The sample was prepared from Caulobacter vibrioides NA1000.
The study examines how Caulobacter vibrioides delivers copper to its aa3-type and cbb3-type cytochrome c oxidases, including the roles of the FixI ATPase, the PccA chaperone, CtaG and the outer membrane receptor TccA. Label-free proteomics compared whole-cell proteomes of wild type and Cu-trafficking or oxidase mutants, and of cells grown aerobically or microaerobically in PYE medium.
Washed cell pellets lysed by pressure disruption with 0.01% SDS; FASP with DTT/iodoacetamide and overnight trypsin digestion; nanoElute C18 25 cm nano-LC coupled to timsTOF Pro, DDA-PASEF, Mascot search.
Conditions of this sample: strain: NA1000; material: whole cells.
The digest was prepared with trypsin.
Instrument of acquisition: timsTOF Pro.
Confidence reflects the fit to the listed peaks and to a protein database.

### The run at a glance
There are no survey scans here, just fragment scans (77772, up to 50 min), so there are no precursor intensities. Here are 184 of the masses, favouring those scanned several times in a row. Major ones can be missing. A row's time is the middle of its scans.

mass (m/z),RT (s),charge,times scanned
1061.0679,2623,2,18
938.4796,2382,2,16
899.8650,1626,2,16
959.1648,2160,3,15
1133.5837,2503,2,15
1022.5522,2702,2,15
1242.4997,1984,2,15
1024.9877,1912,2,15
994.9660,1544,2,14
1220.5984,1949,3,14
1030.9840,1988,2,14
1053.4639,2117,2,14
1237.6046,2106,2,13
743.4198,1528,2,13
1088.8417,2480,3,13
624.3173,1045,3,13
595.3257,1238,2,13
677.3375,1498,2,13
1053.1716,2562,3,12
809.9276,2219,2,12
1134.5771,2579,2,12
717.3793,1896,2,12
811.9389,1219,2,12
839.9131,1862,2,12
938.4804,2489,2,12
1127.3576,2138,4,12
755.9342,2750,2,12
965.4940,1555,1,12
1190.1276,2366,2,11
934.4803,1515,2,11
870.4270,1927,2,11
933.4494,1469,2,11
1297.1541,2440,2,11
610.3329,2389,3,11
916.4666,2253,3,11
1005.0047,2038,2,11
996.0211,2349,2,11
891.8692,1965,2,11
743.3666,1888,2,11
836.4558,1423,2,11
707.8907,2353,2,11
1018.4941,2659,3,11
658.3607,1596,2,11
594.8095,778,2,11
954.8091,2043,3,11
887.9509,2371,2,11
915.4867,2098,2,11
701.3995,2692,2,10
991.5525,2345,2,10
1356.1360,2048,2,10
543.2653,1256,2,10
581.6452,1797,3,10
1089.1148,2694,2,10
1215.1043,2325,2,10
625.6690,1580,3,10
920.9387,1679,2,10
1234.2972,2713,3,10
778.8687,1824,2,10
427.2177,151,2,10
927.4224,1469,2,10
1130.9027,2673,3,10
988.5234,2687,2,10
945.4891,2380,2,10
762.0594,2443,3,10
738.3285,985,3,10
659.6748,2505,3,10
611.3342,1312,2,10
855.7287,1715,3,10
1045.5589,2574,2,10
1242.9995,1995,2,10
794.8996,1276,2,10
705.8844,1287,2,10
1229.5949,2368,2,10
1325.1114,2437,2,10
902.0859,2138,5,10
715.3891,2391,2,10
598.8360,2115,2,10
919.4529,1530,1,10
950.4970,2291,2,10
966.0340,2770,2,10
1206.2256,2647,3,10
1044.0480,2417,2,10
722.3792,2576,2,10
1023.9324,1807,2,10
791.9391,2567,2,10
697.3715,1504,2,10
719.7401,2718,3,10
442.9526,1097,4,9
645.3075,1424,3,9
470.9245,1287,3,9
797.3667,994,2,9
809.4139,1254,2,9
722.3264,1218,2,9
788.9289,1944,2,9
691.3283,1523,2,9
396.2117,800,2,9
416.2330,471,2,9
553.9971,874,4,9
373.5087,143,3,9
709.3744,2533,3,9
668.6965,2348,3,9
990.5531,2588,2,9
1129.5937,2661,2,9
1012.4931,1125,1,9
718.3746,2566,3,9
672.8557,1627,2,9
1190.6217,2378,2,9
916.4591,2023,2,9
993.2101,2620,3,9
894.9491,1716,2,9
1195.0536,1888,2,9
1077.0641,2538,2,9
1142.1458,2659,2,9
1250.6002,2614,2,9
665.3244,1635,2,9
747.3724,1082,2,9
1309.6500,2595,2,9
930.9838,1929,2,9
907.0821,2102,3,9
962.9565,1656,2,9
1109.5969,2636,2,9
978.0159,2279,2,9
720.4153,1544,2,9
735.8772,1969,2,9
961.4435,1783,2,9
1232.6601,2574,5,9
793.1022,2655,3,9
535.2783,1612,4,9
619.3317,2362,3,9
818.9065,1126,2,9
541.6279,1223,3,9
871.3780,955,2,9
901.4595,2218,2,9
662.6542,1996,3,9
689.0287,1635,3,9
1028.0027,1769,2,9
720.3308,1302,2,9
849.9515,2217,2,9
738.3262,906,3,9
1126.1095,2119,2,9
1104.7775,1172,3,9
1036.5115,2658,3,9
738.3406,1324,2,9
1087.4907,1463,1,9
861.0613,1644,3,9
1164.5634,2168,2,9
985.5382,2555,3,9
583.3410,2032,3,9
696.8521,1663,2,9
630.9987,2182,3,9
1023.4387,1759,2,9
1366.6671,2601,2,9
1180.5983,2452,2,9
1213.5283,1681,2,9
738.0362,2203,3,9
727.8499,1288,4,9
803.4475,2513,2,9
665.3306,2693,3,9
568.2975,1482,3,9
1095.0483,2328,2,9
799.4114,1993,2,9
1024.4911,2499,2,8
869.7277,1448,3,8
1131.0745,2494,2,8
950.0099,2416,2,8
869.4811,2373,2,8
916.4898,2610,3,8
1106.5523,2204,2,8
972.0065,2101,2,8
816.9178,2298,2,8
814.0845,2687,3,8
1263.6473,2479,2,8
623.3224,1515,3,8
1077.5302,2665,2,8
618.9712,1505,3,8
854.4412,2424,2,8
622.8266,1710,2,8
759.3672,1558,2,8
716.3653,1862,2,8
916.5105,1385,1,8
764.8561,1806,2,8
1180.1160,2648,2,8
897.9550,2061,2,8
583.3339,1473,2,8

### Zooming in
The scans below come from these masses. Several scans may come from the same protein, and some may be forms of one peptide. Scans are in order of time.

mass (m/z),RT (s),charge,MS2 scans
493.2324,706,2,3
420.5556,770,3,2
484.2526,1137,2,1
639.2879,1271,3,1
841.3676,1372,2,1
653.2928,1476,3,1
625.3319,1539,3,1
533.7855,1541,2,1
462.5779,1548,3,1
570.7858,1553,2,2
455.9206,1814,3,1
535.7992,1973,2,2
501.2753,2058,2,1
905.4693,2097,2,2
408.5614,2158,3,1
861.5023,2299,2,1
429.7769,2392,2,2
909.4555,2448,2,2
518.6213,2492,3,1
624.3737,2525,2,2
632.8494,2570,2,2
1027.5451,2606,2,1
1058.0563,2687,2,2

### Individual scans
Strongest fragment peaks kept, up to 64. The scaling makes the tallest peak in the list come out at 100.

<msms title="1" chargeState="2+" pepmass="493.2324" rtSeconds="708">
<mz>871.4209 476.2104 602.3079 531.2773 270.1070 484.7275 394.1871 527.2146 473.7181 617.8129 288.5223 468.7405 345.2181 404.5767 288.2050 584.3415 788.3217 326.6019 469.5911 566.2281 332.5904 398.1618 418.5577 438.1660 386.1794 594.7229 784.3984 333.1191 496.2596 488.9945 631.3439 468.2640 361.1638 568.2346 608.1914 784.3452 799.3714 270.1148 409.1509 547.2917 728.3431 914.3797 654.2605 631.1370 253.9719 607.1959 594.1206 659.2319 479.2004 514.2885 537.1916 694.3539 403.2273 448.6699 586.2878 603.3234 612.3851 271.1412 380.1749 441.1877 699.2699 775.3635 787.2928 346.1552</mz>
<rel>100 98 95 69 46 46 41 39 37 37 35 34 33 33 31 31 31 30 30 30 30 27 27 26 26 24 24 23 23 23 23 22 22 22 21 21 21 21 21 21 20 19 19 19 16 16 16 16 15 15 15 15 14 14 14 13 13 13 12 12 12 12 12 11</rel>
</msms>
Candidate peptides:
  NPGDAGEPTK 90%
Source protein: Thiol:disulfide interchange protein DsbD (CCNA_00217, A0A0H3C693)
Fragment matches: int PGD at 270.1070, y3 at 345.2181, b5-NH3 at 438.1660, precursor-NH3 2+ at 484.7275, y5 at 531.2773, y6 at 602.3079, y9 at 871.4209

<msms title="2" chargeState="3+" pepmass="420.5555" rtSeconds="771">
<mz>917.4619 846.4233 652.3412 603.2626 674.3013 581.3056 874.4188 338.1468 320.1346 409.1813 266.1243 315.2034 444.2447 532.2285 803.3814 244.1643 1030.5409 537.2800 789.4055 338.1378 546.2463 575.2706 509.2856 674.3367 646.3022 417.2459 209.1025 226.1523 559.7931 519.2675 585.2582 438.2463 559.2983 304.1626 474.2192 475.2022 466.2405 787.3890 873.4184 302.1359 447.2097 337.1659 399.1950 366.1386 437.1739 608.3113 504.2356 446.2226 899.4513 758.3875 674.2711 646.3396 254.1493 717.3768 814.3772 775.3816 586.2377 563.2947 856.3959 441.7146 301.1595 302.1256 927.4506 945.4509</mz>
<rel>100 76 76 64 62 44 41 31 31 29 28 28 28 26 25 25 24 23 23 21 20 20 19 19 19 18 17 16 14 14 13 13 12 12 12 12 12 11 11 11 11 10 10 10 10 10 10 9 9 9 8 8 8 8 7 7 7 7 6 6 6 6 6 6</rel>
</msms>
Candidate peptides:
  AASLAGHAHEAPK 99%
Source protein: Thiol:disulfide interchange protein DsbD (CCNA_00217, A0A0H3C693)
Fragment matches: y2 at 244.1643, int AGH at 266.1243, y3 at 315.2034, int AHE-H2O at 320.1346, int AHE at 338.1468, int AHEA at 409.1813, y4 at 444.2447, int HAHE at 475.2022, y11 2+ at 559.2983, y5-H2O at 563.2947, y5 at 581.3056, b7 at 608.3113, y6 at 652.3412, y7 at 789.4055, y8 at 846.4233, y9-H2O at 899.4513, y9 at 917.4619, b10-H2O at 927.4506, b10 at 945.4509, y10 at 1030.5409

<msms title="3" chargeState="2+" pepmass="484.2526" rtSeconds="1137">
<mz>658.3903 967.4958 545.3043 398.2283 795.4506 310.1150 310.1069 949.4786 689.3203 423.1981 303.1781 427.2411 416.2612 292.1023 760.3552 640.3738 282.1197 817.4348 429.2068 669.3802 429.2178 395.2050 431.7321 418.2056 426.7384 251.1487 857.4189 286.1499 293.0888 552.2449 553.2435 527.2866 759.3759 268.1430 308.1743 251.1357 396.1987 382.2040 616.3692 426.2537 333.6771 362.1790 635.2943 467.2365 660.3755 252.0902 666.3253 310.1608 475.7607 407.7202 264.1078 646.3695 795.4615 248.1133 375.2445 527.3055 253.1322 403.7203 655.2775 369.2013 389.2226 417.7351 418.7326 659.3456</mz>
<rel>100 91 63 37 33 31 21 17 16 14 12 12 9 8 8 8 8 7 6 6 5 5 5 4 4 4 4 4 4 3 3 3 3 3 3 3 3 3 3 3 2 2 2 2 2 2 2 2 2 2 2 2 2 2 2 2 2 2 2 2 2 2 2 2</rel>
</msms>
Candidate peptides:
  DGHLELQR 99%
Source protein: Lipoprotein-releasing system ATP-binding protein LolD 2 (lolD2, Q9A6Z7)
Fragment matches: int HL at 251.1487, a3 at 282.1197, y2-NH3 at 286.1499, b3-H2O at 292.1023, y2 at 303.1781, int GHL at 308.1743, b3 at 310.1150, y6-H2O 2+ at 389.2226, a4 at 395.2050, y6 2+ at 398.2283, y3 at 416.2612, y7-H2O 2+ at 417.7351, b4 at 423.1981, y7 2+ at 426.7384, y4 at 545.3043, b5 at 552.2449, y5-H2O at 640.3738, y5 at 658.3903, y6 at 795.4506, precursor at 967.4958

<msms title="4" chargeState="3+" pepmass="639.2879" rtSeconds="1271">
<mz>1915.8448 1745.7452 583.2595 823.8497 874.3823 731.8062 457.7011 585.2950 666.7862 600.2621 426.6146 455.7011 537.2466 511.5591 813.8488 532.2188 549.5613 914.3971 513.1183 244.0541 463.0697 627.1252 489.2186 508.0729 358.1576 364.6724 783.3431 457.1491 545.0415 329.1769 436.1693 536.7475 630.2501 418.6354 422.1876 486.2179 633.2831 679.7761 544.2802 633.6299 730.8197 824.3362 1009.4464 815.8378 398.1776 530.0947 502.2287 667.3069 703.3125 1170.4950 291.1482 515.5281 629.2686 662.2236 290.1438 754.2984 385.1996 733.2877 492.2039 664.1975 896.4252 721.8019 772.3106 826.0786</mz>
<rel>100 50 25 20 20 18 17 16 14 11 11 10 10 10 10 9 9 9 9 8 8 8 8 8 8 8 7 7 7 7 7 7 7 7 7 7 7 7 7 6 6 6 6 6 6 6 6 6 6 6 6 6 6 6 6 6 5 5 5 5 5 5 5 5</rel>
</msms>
Candidate peptides:
  GLVDAEKC(+57.02)EADVHSDDR 99%
Source protein: RNA polymerase sigma-54 factor (rpoN, Q03408)
Fragment matches: y2 at 290.1438, y6 2+ at 364.6724, y7 2+ at 422.1876, y8 2+ at 457.7011, y4 at 492.2039, b10 2+ at 537.2466, y14 3+ at 549.5613, b6 at 585.2950, y5 at 629.2686, precursor-H2O 3+ at 633.2831, y12-H2O 2+ at 721.8019, y12 2+ at 730.8197, b15 2+ at 813.8488, y14 2+ at 823.8497, y8 at 914.3971, b11-H2O at 1170.4950, y15 at 1745.7452, precursor at 1915.8448

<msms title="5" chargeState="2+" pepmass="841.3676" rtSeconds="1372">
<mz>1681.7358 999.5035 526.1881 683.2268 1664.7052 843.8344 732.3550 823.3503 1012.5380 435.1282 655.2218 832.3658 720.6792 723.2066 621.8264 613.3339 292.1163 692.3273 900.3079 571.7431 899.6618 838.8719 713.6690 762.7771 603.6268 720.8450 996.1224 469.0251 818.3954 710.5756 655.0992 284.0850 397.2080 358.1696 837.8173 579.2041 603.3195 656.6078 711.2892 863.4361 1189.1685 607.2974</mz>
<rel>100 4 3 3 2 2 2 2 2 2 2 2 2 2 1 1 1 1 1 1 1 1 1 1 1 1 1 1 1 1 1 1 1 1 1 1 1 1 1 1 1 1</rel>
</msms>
Candidate peptides:
  DEGDHEPAVEVEAER 60%
Source protein: RNA polymerase sigma-54 factor (rpoN, Q03408), if the peptide is right
Fragment matches: b3-H2O at 284.0850, y3-NH3 at 358.1696, y5 at 603.3195, b6 at 683.2268, y6 at 732.3550, precursor-H2O 2+ at 832.3658, y9 at 999.5035, precursor at 1681.7358

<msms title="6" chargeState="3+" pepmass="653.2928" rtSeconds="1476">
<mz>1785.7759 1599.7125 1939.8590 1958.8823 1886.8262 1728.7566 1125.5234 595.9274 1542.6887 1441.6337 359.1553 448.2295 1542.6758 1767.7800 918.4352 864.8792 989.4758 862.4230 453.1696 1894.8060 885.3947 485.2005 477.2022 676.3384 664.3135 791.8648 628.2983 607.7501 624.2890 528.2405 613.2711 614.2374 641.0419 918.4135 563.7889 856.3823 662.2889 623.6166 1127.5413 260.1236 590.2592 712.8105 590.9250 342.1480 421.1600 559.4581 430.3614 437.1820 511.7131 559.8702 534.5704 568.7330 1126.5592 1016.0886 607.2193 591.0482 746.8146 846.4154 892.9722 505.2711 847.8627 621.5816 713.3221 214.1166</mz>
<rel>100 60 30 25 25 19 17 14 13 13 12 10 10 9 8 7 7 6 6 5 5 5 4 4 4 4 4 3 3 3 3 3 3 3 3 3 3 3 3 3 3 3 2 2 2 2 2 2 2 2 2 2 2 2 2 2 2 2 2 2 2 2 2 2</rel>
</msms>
Candidate peptides:
  ATGEGTDAEHAGGQIDWSR 99%
Source protein: RNA polymerase sigma-54 factor (rpoN, Q03408)
Fragment matches: b4 at 359.1553, y3 at 448.2295, int DAEH at 453.1696, b10 2+ at 485.2005, b11-H2O 2+ at 511.7131, b13-H2O 2+ at 568.7330, y17 3+ at 595.9274, b7-H2O at 614.2374, y11 2+ at 628.2983, y5 at 676.3384, y13-NH3 2+ at 712.8105, b16-H2O 2+ at 746.8146, y16 2+ at 864.8792, y8 at 918.4352, y9 at 989.4758, y13 at 1441.6337, y14 at 1542.6887, y15 at 1599.7125, y16 at 1728.7566, y17-H2O at 1767.7800, y17 at 1785.7759, y18 at 1886.8262

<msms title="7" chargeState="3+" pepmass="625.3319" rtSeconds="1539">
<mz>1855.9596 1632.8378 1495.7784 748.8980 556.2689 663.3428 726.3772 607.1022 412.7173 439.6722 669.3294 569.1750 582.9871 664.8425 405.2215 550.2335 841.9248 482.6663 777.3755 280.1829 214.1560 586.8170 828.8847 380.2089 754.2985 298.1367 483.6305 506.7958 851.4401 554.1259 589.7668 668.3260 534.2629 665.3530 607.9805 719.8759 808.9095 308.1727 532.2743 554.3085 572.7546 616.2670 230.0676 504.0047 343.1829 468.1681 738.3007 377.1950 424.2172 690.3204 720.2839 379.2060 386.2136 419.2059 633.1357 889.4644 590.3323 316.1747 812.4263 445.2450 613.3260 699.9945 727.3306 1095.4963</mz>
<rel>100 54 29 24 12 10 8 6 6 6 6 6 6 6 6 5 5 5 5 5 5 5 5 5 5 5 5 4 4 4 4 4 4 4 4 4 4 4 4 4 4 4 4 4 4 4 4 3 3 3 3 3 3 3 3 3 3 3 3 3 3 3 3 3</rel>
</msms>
Candidate peptides:
  QLHGLTIASERPGHAMR 99%
Source protein: aldehyde dehydrogenase (NAD(+)) (CCNA_01274, A0A0H3C7Q9)
Fragment matches: a2 at 214.1560, int LHG at 308.1727, y3 at 377.1950, b3 at 379.2060, y7 2+ at 412.7173, b4-NH3 at 419.2059, y10 2+ at 556.2689, y12 2+ at 663.3428, y6 at 668.3260, y13 2+ at 719.8759, b16-NH3 2+ at 841.9248, y14 at 1495.7784, y15 at 1632.8378

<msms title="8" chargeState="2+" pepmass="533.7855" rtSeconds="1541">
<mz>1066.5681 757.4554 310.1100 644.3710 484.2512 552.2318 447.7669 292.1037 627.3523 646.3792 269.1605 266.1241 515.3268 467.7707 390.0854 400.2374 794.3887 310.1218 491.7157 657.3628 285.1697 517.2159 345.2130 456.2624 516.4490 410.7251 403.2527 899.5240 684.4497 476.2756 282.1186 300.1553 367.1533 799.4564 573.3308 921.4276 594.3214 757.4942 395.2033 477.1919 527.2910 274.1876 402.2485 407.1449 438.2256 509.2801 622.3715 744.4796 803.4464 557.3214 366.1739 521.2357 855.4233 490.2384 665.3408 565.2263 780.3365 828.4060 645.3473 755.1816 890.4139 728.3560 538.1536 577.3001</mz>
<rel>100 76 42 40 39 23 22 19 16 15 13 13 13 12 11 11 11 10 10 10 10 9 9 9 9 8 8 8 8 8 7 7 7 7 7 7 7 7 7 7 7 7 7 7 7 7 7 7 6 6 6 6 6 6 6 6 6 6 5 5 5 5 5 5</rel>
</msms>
Compared with scan 3, the neutral mass is about 99.07 Da heavier. Shared peaks include scan 3's b3 and b5. Moved by the same mass, divided by the ion's charge: that scan's y2 to 402.2485 (y3 here), y3 to 515.3268 (y4 here), y4 to 644.3710 (y5 here), y5 to 757.4554 (y6 here), y6 2+ to 447.7669 (y7 2+ here).
Candidate peptides:
  DGHLELQRV 99%
Source protein: Lipoprotein-releasing system ATP-binding protein LolD 2 (lolD2, Q9A6Z7)
Fragment matches: y2 at 274.1876, a3 at 282.1186, b3-H2O at 292.1037, b3 at 310.1100, y3 at 402.2485, y7 2+ at 447.7669, y8 2+ at 476.2756, y4 at 515.3268, int ELQR at 527.2910, b5 at 552.2318, y5-NH3 at 627.3523, y5 at 644.3710, y6 at 757.4554, precursor at 1066.5681

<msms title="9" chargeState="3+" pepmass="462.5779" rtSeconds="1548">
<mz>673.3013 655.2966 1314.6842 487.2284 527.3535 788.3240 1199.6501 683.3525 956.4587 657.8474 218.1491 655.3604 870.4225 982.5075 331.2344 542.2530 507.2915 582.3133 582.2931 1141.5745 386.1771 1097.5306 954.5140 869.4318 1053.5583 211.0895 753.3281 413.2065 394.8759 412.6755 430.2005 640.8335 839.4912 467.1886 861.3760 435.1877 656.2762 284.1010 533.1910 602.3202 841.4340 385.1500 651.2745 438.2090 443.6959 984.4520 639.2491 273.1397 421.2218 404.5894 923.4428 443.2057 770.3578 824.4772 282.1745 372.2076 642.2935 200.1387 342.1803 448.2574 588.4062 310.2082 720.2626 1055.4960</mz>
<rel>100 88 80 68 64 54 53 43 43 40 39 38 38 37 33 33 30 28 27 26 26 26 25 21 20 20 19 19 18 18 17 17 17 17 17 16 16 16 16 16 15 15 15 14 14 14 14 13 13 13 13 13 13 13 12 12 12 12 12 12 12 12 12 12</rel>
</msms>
Candidate peptides:
  ADWTNRDPVIAK 99%
Source protein: Thiol:disulfide interchange protein DsbD (CCNA_00217, A0A0H3C693)
Fragment matches: y2-H2O at 200.1387, y2 at 218.1491, y3 at 331.2344, int NRD at 386.1771, y8-NH3 2+ at 448.2574, int TNRD at 487.2284, y9 2+ at 507.2915, y5 at 527.3535, y11 2+ at 657.8474, b9 at 1055.4960, y10 at 1199.6501, y11 at 1314.6842

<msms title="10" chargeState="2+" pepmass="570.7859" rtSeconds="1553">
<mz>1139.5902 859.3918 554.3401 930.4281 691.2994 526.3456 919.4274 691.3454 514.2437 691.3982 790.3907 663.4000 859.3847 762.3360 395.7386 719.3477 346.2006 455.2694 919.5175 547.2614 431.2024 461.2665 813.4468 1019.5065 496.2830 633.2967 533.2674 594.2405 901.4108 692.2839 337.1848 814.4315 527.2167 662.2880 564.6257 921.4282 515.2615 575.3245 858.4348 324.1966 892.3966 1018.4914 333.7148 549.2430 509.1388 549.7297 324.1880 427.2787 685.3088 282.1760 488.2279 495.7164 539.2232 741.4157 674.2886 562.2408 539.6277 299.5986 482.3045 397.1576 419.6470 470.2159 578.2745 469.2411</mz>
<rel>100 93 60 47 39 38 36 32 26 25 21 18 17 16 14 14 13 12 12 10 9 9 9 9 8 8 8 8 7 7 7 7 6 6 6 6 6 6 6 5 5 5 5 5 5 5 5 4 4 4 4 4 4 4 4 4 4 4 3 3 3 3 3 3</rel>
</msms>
Candidate peptides:
  LPAPAPC(+57.02)MQR 99%
Source protein: aldehyde dehydrogenase (NAD(+)) (CCNA_01274, A0A0H3C7Q9)
Fragment matches: b3 at 282.1760, int PAPA at 337.1848, y9 2+ at 514.2437, y4 at 594.2405, y5 at 691.2994, y6 at 762.3360, y7 at 859.3918, y8 at 930.4281

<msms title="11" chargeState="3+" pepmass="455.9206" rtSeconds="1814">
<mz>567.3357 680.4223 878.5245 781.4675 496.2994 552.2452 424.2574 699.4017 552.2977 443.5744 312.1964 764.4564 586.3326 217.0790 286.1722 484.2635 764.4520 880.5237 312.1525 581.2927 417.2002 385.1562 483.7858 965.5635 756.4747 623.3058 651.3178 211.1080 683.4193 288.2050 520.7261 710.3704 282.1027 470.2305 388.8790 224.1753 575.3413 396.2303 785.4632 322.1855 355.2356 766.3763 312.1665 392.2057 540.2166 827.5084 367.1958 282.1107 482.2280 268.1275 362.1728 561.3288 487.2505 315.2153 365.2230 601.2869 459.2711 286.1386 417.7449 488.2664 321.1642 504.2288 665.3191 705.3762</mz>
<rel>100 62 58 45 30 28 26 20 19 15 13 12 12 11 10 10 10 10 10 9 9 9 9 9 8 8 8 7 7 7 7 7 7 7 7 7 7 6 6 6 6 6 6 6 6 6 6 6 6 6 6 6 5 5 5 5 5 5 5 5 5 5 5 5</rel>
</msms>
Candidate peptides:
  ALTDSPTLAAHLR 99%
Source protein: RNA polymerase sigma-54 factor (rpoN, Q03408)
Fragment matches: int SPT-H2O at 268.1275, int SPT at 286.1386, b3 at 286.1722, y2 at 288.2050, int AHL at 322.1855, int LTDS at 417.2002, b5-H2O at 470.2305, y4 at 496.2994, y5 at 567.3357, y6 at 680.4223, y7-NH3 at 764.4520, y7 at 781.4675, y8 at 878.5245, y9 at 965.5635

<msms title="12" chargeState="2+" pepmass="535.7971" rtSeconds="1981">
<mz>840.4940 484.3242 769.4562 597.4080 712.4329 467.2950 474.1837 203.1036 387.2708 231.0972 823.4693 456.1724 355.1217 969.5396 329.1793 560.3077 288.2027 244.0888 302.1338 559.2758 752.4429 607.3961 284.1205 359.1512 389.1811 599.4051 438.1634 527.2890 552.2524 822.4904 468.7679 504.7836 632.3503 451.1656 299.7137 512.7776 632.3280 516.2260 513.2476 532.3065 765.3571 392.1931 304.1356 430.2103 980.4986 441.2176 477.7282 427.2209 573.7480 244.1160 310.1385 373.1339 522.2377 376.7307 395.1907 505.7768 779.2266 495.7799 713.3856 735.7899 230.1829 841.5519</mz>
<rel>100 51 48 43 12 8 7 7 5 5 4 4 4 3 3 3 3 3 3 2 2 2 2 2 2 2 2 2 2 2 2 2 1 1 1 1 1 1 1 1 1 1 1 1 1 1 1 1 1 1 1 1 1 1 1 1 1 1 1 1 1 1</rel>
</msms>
Candidate peptides:
  TEAGDLPVLR 99%
Source protein: Lipoprotein-releasing system ATP-binding protein LolD 2 (lolD2, Q9A6Z7)
Fragment matches: a2 at 203.1036, b2 at 231.0972, b3-H2O at 284.1205, y2 at 288.2027, b3 at 302.1338, int EAGD at 373.1339, y3 at 387.2708, b5-H2O at 456.1724, y4-NH3 at 467.2950, b5 at 474.1837, y4 at 484.3242, y5 at 597.4080, y6 at 712.4329, y7 at 769.4562, y8-H2O at 822.4904, y8-NH3 at 823.4693, y8 at 840.4940, y9 at 969.5396

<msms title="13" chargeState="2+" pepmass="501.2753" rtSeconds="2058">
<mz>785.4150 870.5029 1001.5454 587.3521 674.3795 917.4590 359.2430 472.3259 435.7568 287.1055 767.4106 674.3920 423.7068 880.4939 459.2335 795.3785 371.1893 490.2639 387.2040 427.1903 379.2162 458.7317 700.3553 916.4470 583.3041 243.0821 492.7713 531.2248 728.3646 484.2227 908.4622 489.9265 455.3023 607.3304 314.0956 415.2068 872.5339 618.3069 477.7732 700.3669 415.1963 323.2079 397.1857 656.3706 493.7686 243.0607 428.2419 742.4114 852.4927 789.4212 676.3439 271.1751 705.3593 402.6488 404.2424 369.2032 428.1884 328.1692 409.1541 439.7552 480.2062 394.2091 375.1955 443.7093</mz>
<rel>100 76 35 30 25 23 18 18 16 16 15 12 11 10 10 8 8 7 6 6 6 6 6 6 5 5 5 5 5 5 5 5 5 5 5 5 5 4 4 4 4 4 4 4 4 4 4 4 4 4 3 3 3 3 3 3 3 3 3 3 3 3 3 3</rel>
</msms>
Candidate peptides:
  MSDPVLALR 85%
Source protein: Lipoprotein-releasing system ATP-binding protein LolD 2 (lolD2, Q9A6Z7)
Fragment matches: y2-NH3 at 271.1751, y3 at 359.2430, y8 2+ at 435.7568, y4-NH3 at 455.3023, y4 at 472.3259, precursor-NH3 2+ at 492.7713, y8-H2O at 852.4927, y8 at 870.5029, precursor at 1001.5454

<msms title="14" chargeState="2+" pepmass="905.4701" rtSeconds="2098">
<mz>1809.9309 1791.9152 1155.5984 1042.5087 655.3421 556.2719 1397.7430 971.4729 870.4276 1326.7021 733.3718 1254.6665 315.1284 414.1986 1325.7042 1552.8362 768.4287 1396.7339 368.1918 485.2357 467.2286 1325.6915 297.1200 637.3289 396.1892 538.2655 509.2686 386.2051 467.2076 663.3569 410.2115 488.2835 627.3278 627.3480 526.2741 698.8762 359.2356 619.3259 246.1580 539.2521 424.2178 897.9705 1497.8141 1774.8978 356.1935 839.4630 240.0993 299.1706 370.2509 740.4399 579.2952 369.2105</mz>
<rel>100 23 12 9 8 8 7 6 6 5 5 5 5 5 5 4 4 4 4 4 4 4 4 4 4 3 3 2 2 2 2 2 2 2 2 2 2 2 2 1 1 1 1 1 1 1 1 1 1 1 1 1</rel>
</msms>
Candidate peptides:
  EQGVAAVIATHNMELAR 99%
Source protein: Lipoprotein-releasing system ATP-binding protein LolD 2 (lolD2, Q9A6Z7)
Fragment matches: b2-H2O at 240.0993, y2 at 246.1580, b3-H2O at 297.1200, int GVAA at 299.1706, b3 at 315.1284, int QGVA at 356.1935, y3 at 359.2356, a4 at 386.2051, b4-H2O at 396.1892, b4 at 414.1986, b5-H2O at 467.2286, b5 at 485.2357, y4 at 488.2835, b6-H2O at 538.2655, b6-NH3 at 539.2521, b6 at 556.2719, y5 at 619.3259, a7 at 627.3480, b7-H2O at 637.3289, b7 at 655.3421, y12 2+ at 663.3569, y13 2+ at 698.8762, y6 at 733.3718, b8 at 768.4287, b9 at 839.4630, y7 at 870.4276, y8 at 971.4729, y9 at 1042.5087, y10 at 1155.5984, y11 at 1254.6665, y12 at 1325.7042, y12 13C at 1326.7021, y13 at 1396.7339, y15 at 1552.8362, precursor at 1809.9309

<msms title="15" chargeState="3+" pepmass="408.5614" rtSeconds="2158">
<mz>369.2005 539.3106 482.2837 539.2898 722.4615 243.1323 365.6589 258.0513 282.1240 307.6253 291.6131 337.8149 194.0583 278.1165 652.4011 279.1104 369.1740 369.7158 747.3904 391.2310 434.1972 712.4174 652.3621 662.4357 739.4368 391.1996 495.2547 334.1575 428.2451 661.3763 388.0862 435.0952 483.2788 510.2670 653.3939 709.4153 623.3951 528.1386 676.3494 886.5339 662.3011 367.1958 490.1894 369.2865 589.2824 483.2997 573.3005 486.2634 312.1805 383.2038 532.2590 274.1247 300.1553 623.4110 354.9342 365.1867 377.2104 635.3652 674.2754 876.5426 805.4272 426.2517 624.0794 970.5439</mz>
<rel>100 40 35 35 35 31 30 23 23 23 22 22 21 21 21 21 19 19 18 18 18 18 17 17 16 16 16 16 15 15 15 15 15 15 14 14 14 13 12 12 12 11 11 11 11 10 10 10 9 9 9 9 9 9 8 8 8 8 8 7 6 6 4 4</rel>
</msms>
Candidate peptides:
  ELLESLGLGHR 99%
Source protein: Lipoprotein-releasing system ATP-binding protein LolD 2 (lolD2, Q9A6Z7)
Fragment matches: b2 at 243.1323, y2 at 312.1805, y3 at 369.2005, y4 at 482.2837, y5 at 539.3106, y6-NH3 at 635.3652, y6 at 652.4011, y7 at 739.4368

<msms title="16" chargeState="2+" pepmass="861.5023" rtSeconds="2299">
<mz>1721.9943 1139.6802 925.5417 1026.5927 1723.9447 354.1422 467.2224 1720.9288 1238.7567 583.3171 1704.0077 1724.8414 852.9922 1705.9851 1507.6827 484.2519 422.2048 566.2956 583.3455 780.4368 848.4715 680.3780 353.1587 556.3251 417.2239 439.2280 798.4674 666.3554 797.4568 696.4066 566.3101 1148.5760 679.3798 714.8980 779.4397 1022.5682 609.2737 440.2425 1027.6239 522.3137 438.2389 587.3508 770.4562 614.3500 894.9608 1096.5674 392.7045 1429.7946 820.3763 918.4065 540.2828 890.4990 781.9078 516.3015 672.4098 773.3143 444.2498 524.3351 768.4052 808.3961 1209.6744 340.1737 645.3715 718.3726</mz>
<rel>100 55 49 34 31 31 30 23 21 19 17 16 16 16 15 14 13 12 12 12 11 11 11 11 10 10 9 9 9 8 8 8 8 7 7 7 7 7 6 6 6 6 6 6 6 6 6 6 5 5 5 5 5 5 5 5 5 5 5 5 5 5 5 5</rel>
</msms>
Candidate peptides:
  QGQGLVITPQLQQAIK 90%
Source protein: RNA polymerase sigma-54 factor (rpoN, Q03408)
Fragment matches: b4-H2O at 353.1587, b4-NH3 at 354.1422, b5-NH3 at 467.2224, b5 at 484.2519, b6-NH3 at 566.2956, b6 at 583.3171, y5 at 587.3508, int PQLQQA at 666.3554, b7-NH3 at 679.3798, b7 at 696.4066, b8-H2O at 779.4397, b8-NH3 at 780.4368, b8 at 797.4568, precursor-NH3 2+ at 852.9922, y8 at 925.5417, b10 at 1022.5682, y9 at 1026.5927, y10 at 1139.6802, y11 at 1238.7567, precursor at 1721.9943

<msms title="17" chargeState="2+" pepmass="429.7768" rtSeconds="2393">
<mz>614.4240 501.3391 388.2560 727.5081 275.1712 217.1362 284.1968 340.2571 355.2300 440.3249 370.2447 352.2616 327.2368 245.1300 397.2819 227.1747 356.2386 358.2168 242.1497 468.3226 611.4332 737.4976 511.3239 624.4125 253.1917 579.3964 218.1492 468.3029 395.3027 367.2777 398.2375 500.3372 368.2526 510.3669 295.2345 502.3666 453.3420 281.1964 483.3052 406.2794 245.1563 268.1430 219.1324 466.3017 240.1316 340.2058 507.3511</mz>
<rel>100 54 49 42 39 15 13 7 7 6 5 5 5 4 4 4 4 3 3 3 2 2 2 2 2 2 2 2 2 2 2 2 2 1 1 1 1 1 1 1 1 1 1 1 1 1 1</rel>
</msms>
Candidate peptides:
  MLLLLGAK 99%
Source protein: cysteine synthase (CCNA_03740, A0A0H3CE62)
Fragment matches: a2 at 217.1362, y2 at 218.1492, int LL at 227.1747, int LGA at 242.1497, b2 at 245.1300, y3 at 275.1712, int LLG at 284.1968, b3-H2O at 340.2058, int LLL at 340.2571, b3 at 358.2168, y4-H2O at 370.2447, y4 at 388.2560, int LLLG at 397.2819, int LLLL at 453.3420, y5 at 501.3391, y6 at 614.4240, y7 at 727.5081

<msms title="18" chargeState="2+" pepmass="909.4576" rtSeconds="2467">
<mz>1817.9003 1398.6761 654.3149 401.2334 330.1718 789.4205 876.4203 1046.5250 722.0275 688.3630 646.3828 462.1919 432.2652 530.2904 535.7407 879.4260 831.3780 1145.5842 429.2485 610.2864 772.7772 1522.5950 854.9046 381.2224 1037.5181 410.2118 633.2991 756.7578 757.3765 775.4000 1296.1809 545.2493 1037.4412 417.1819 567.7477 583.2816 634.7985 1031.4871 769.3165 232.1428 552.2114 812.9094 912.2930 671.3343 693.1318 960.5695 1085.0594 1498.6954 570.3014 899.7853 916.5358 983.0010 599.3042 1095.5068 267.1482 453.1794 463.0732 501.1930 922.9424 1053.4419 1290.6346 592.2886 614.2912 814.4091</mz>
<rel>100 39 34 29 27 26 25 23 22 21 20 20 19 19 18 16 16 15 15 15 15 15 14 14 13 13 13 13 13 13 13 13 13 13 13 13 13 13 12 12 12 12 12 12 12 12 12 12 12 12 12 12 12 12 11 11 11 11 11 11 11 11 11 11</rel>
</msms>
Candidate peptides: not identified

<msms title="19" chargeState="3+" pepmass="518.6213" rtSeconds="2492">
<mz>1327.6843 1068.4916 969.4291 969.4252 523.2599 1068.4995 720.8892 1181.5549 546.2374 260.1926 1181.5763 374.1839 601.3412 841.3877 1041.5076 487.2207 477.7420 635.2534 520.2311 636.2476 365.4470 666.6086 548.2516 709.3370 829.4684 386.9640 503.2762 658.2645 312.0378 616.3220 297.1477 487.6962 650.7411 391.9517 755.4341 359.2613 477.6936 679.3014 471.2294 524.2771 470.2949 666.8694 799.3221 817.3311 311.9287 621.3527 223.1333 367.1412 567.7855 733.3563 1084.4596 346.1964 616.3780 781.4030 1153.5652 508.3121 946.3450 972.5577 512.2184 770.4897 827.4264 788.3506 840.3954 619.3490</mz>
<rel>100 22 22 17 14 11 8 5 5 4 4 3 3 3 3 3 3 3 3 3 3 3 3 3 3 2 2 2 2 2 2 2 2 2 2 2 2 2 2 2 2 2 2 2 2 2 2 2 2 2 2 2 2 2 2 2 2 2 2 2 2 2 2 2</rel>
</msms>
Candidate peptides:
  LLPRPGDWMEVLK 90%
Source protein: Thiol:disulfide interchange protein DsbD (CCNA_00217, A0A0H3C693)
Fragment matches: y2 at 260.1926, y3 at 359.2613, y4-H2O at 470.2949, int PRPGD at 523.2599, int WMEV at 546.2374, y5-H2O at 601.3412, y5 at 619.3490, y12 2+ at 720.8892, y11 at 1327.6843

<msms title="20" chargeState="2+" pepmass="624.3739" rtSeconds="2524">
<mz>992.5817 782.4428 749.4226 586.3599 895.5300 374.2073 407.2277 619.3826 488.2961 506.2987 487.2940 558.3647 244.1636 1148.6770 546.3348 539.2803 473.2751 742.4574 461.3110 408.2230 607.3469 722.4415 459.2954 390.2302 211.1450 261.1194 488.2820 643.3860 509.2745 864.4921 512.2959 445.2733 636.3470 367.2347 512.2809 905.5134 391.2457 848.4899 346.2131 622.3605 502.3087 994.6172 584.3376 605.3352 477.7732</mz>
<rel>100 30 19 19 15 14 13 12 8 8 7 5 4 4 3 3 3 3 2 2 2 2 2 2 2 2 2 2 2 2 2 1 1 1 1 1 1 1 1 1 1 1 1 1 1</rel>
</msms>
Candidate peptides:
  VGVPLYLVYPK 99%
Source protein: Thiol:disulfide interchange protein DsbD (CCNA_00217, A0A0H3C693)
Fragment matches: int PL at 211.1450, y2 at 244.1636, int GVPL at 367.2347, int PLY at 374.2073, y3 at 407.2277, int VPLY at 473.2751, int PLYL at 487.2940, y8-NH3 2+ at 488.2820, y4 at 506.2987, y9 2+ at 546.3348, int PLYLV at 586.3599, y5 at 619.3826, b7 at 742.4574, int PLYLVY at 749.4226, y6 at 782.4428, y7 at 895.5300, y8 at 992.5817, y10 at 1148.6770

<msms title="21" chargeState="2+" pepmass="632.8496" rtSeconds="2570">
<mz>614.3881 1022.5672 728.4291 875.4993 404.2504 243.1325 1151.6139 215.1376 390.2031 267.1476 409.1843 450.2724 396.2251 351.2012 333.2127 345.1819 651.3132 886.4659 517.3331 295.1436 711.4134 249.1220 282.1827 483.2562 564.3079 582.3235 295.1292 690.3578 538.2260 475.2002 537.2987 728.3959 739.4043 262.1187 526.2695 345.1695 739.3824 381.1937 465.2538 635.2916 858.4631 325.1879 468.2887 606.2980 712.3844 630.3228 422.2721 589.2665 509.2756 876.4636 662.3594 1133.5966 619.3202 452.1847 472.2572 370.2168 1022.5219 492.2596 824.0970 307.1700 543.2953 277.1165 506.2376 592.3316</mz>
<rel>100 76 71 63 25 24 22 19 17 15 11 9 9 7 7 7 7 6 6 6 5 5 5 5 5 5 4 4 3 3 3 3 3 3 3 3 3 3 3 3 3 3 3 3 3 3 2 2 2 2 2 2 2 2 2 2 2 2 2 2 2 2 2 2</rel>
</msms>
Candidate peptides:
  LEFFNPIASVK 99%
Source protein: cysteine synthase (CCNA_03740, A0A0H3CE62)
Fragment matches: a2 at 215.1376, b2 at 243.1325, int EF-CO at 249.1220, int FN at 262.1187, int FF-CO at 267.1476, int EF at 277.1165, int PIA at 282.1827, int FF at 295.1436, int NPI at 325.1879, y3 at 333.2127, b3 at 390.2031, int NPIA at 396.2251, y4 at 404.2504, int FFN at 409.1843, int FNPI at 472.2572, int FFNP at 506.2376, y5 at 517.3331, int EFFN at 538.2260, y6 at 614.3881, b5 at 651.3132, y7 at 728.4291, y8 at 875.4993, y9 at 1022.5672, y10-H2O at 1133.5966, y10 at 1151.6139

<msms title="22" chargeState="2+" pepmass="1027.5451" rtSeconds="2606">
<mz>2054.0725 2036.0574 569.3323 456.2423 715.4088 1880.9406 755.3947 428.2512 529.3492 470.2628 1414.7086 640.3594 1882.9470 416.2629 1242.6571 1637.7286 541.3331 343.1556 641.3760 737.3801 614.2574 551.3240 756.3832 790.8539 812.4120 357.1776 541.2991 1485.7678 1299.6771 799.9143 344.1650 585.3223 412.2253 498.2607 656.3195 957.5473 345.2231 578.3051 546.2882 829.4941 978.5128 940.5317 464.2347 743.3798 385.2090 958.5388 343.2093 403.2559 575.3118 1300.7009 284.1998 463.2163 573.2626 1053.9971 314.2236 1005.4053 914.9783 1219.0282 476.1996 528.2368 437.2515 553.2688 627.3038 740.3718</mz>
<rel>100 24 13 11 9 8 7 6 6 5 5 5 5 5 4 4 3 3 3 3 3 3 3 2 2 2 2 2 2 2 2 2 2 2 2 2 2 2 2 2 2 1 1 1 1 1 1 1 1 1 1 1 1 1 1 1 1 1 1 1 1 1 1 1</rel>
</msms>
Candidate peptides: no peptide assigned

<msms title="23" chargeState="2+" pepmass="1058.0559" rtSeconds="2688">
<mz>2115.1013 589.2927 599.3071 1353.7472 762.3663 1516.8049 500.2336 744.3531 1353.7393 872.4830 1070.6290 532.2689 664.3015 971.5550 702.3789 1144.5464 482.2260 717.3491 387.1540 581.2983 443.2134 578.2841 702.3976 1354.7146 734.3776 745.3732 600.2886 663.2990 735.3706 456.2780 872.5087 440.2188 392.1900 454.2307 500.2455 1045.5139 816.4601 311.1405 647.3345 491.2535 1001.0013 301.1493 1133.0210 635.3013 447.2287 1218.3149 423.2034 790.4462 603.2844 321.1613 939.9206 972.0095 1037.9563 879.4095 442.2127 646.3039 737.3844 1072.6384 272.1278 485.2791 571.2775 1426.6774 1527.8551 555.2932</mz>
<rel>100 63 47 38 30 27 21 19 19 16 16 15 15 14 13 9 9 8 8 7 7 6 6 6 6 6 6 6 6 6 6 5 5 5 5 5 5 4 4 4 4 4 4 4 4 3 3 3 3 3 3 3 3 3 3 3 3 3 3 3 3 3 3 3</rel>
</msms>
Candidate peptides:
  GVDLDVYPGEVVGLIGPSGSGK 90%
Source protein: Lipoprotein-releasing system ATP-binding protein LolD 2 (lolD2, Q9A6Z7)
Fragment matches: b3 at 272.1278, int VDLD at 443.2134, b5-H2O at 482.2260, int LDVY at 491.2535, b5 at 500.2336, y6 at 532.2689, y7-H2O at 571.2775, b6-H2O at 581.2983, y7 at 589.2927, b6 at 599.3071, y8 at 702.3789, a7 at 734.3776, b7-H2O at 744.3531, b7 at 762.3663, y10 at 872.4830, y11 at 971.5550, y12 at 1070.6290, b11 at 1144.5464, y15 at 1353.7393, y16 at 1516.8049, precursor at 2115.1013

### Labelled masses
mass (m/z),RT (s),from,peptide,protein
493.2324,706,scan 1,NPGDAGEPTK,Thiol:disulfide interchange protein DsbD (A0A0H3C693)
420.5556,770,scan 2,AASLAGHAHEAPK,Thiol:disulfide interchange protein DsbD (A0A0H3C693)
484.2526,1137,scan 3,DGHLELQR,lolD2
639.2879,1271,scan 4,GLVDAEKC(+57.02)EADVHSDDR,rpoN
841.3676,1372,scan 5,DEGDHEPAVEVEAER (uncertain),"rpoN, if the peptide is right"
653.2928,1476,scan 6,ATGEGTDAEHAGGQIDWSR,rpoN
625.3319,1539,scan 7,QLHGLTIASERPGHAMR,aldehyde dehydrogenase (NAD(+)) (A0A0H3C7Q9)
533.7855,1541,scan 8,DGHLELQRV,lolD2
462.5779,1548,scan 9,ADWTNRDPVIAK,Thiol:disulfide interchange protein DsbD (A0A0H3C693)
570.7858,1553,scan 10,LPAPAPC(+57.02)MQR,aldehyde dehydrogenase (NAD(+)) (A0A0H3C7Q9)
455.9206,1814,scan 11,ALTDSPTLAAHLR,rpoN
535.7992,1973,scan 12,TEAGDLPVLR,lolD2
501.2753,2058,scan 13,MSDPVLALR,lolD2
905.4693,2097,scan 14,EQGVAAVIATHNMELAR,lolD2
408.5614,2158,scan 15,ELLESLGLGHR,lolD2
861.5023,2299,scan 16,QGQGLVITPQLQQAIK,rpoN
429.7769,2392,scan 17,MLLLLGAK,cysteine synthase (A0A0H3CE62)
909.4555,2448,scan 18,not assigned,-
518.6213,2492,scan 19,LLPRPGDWMEVLK,Thiol:disulfide interchange protein DsbD (A0A0H3C693)
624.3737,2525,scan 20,VGVPLYLVYPK,Thiol:disulfide interchange protein DsbD (A0A0H3C693)
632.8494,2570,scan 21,LEFFNPIASVK,cysteine synthase (A0A0H3CE62)
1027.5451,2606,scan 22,not assigned,-
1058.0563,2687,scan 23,GVDLDVYPGEVVGLIGPSGSGK,lolD2

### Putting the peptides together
- Scans 1, 2, 9, 19 and 20: 5 peptides of Thiol:disulfide interchange protein DsbD (CCNA_00217, A0A0H3C693). These scans cover residues 69-78, 333-345, 491-503, 661-672 and 680-690 of its 716 residues.
- Scans 3, 8, 12, 13, 14, 15 and 23: 7 peptides of Lipoprotein-releasing system ATP-binding protein LolD 2 (lolD2, Q9A6Z7). These scans cover residues 1-9, 17-48, 128-138, 194-210 and 220-228 of its 228 residues.
- Scans 4, 6, 11 and 16: 4 peptides of RNA polymerase sigma-54 factor (rpoN, Q03408). These scans cover residues 11-26, 98-116, 132-144 and 441-457 of its 497 residues. Scan 5 may belong here too.
- Scans 7 and 10: 2 peptides of aldehyde dehydrogenase (NAD(+)) (CCNA_01274, A0A0H3C7Q9). These scans cover residues 127-143 and 384-393 of its 507 residues.
- Scans 17 and 21: 2 peptides of cysteine synthase (CCNA_03740, A0A0H3CE62). These scans cover residues 54-64 and 125-132 of its 328 residues.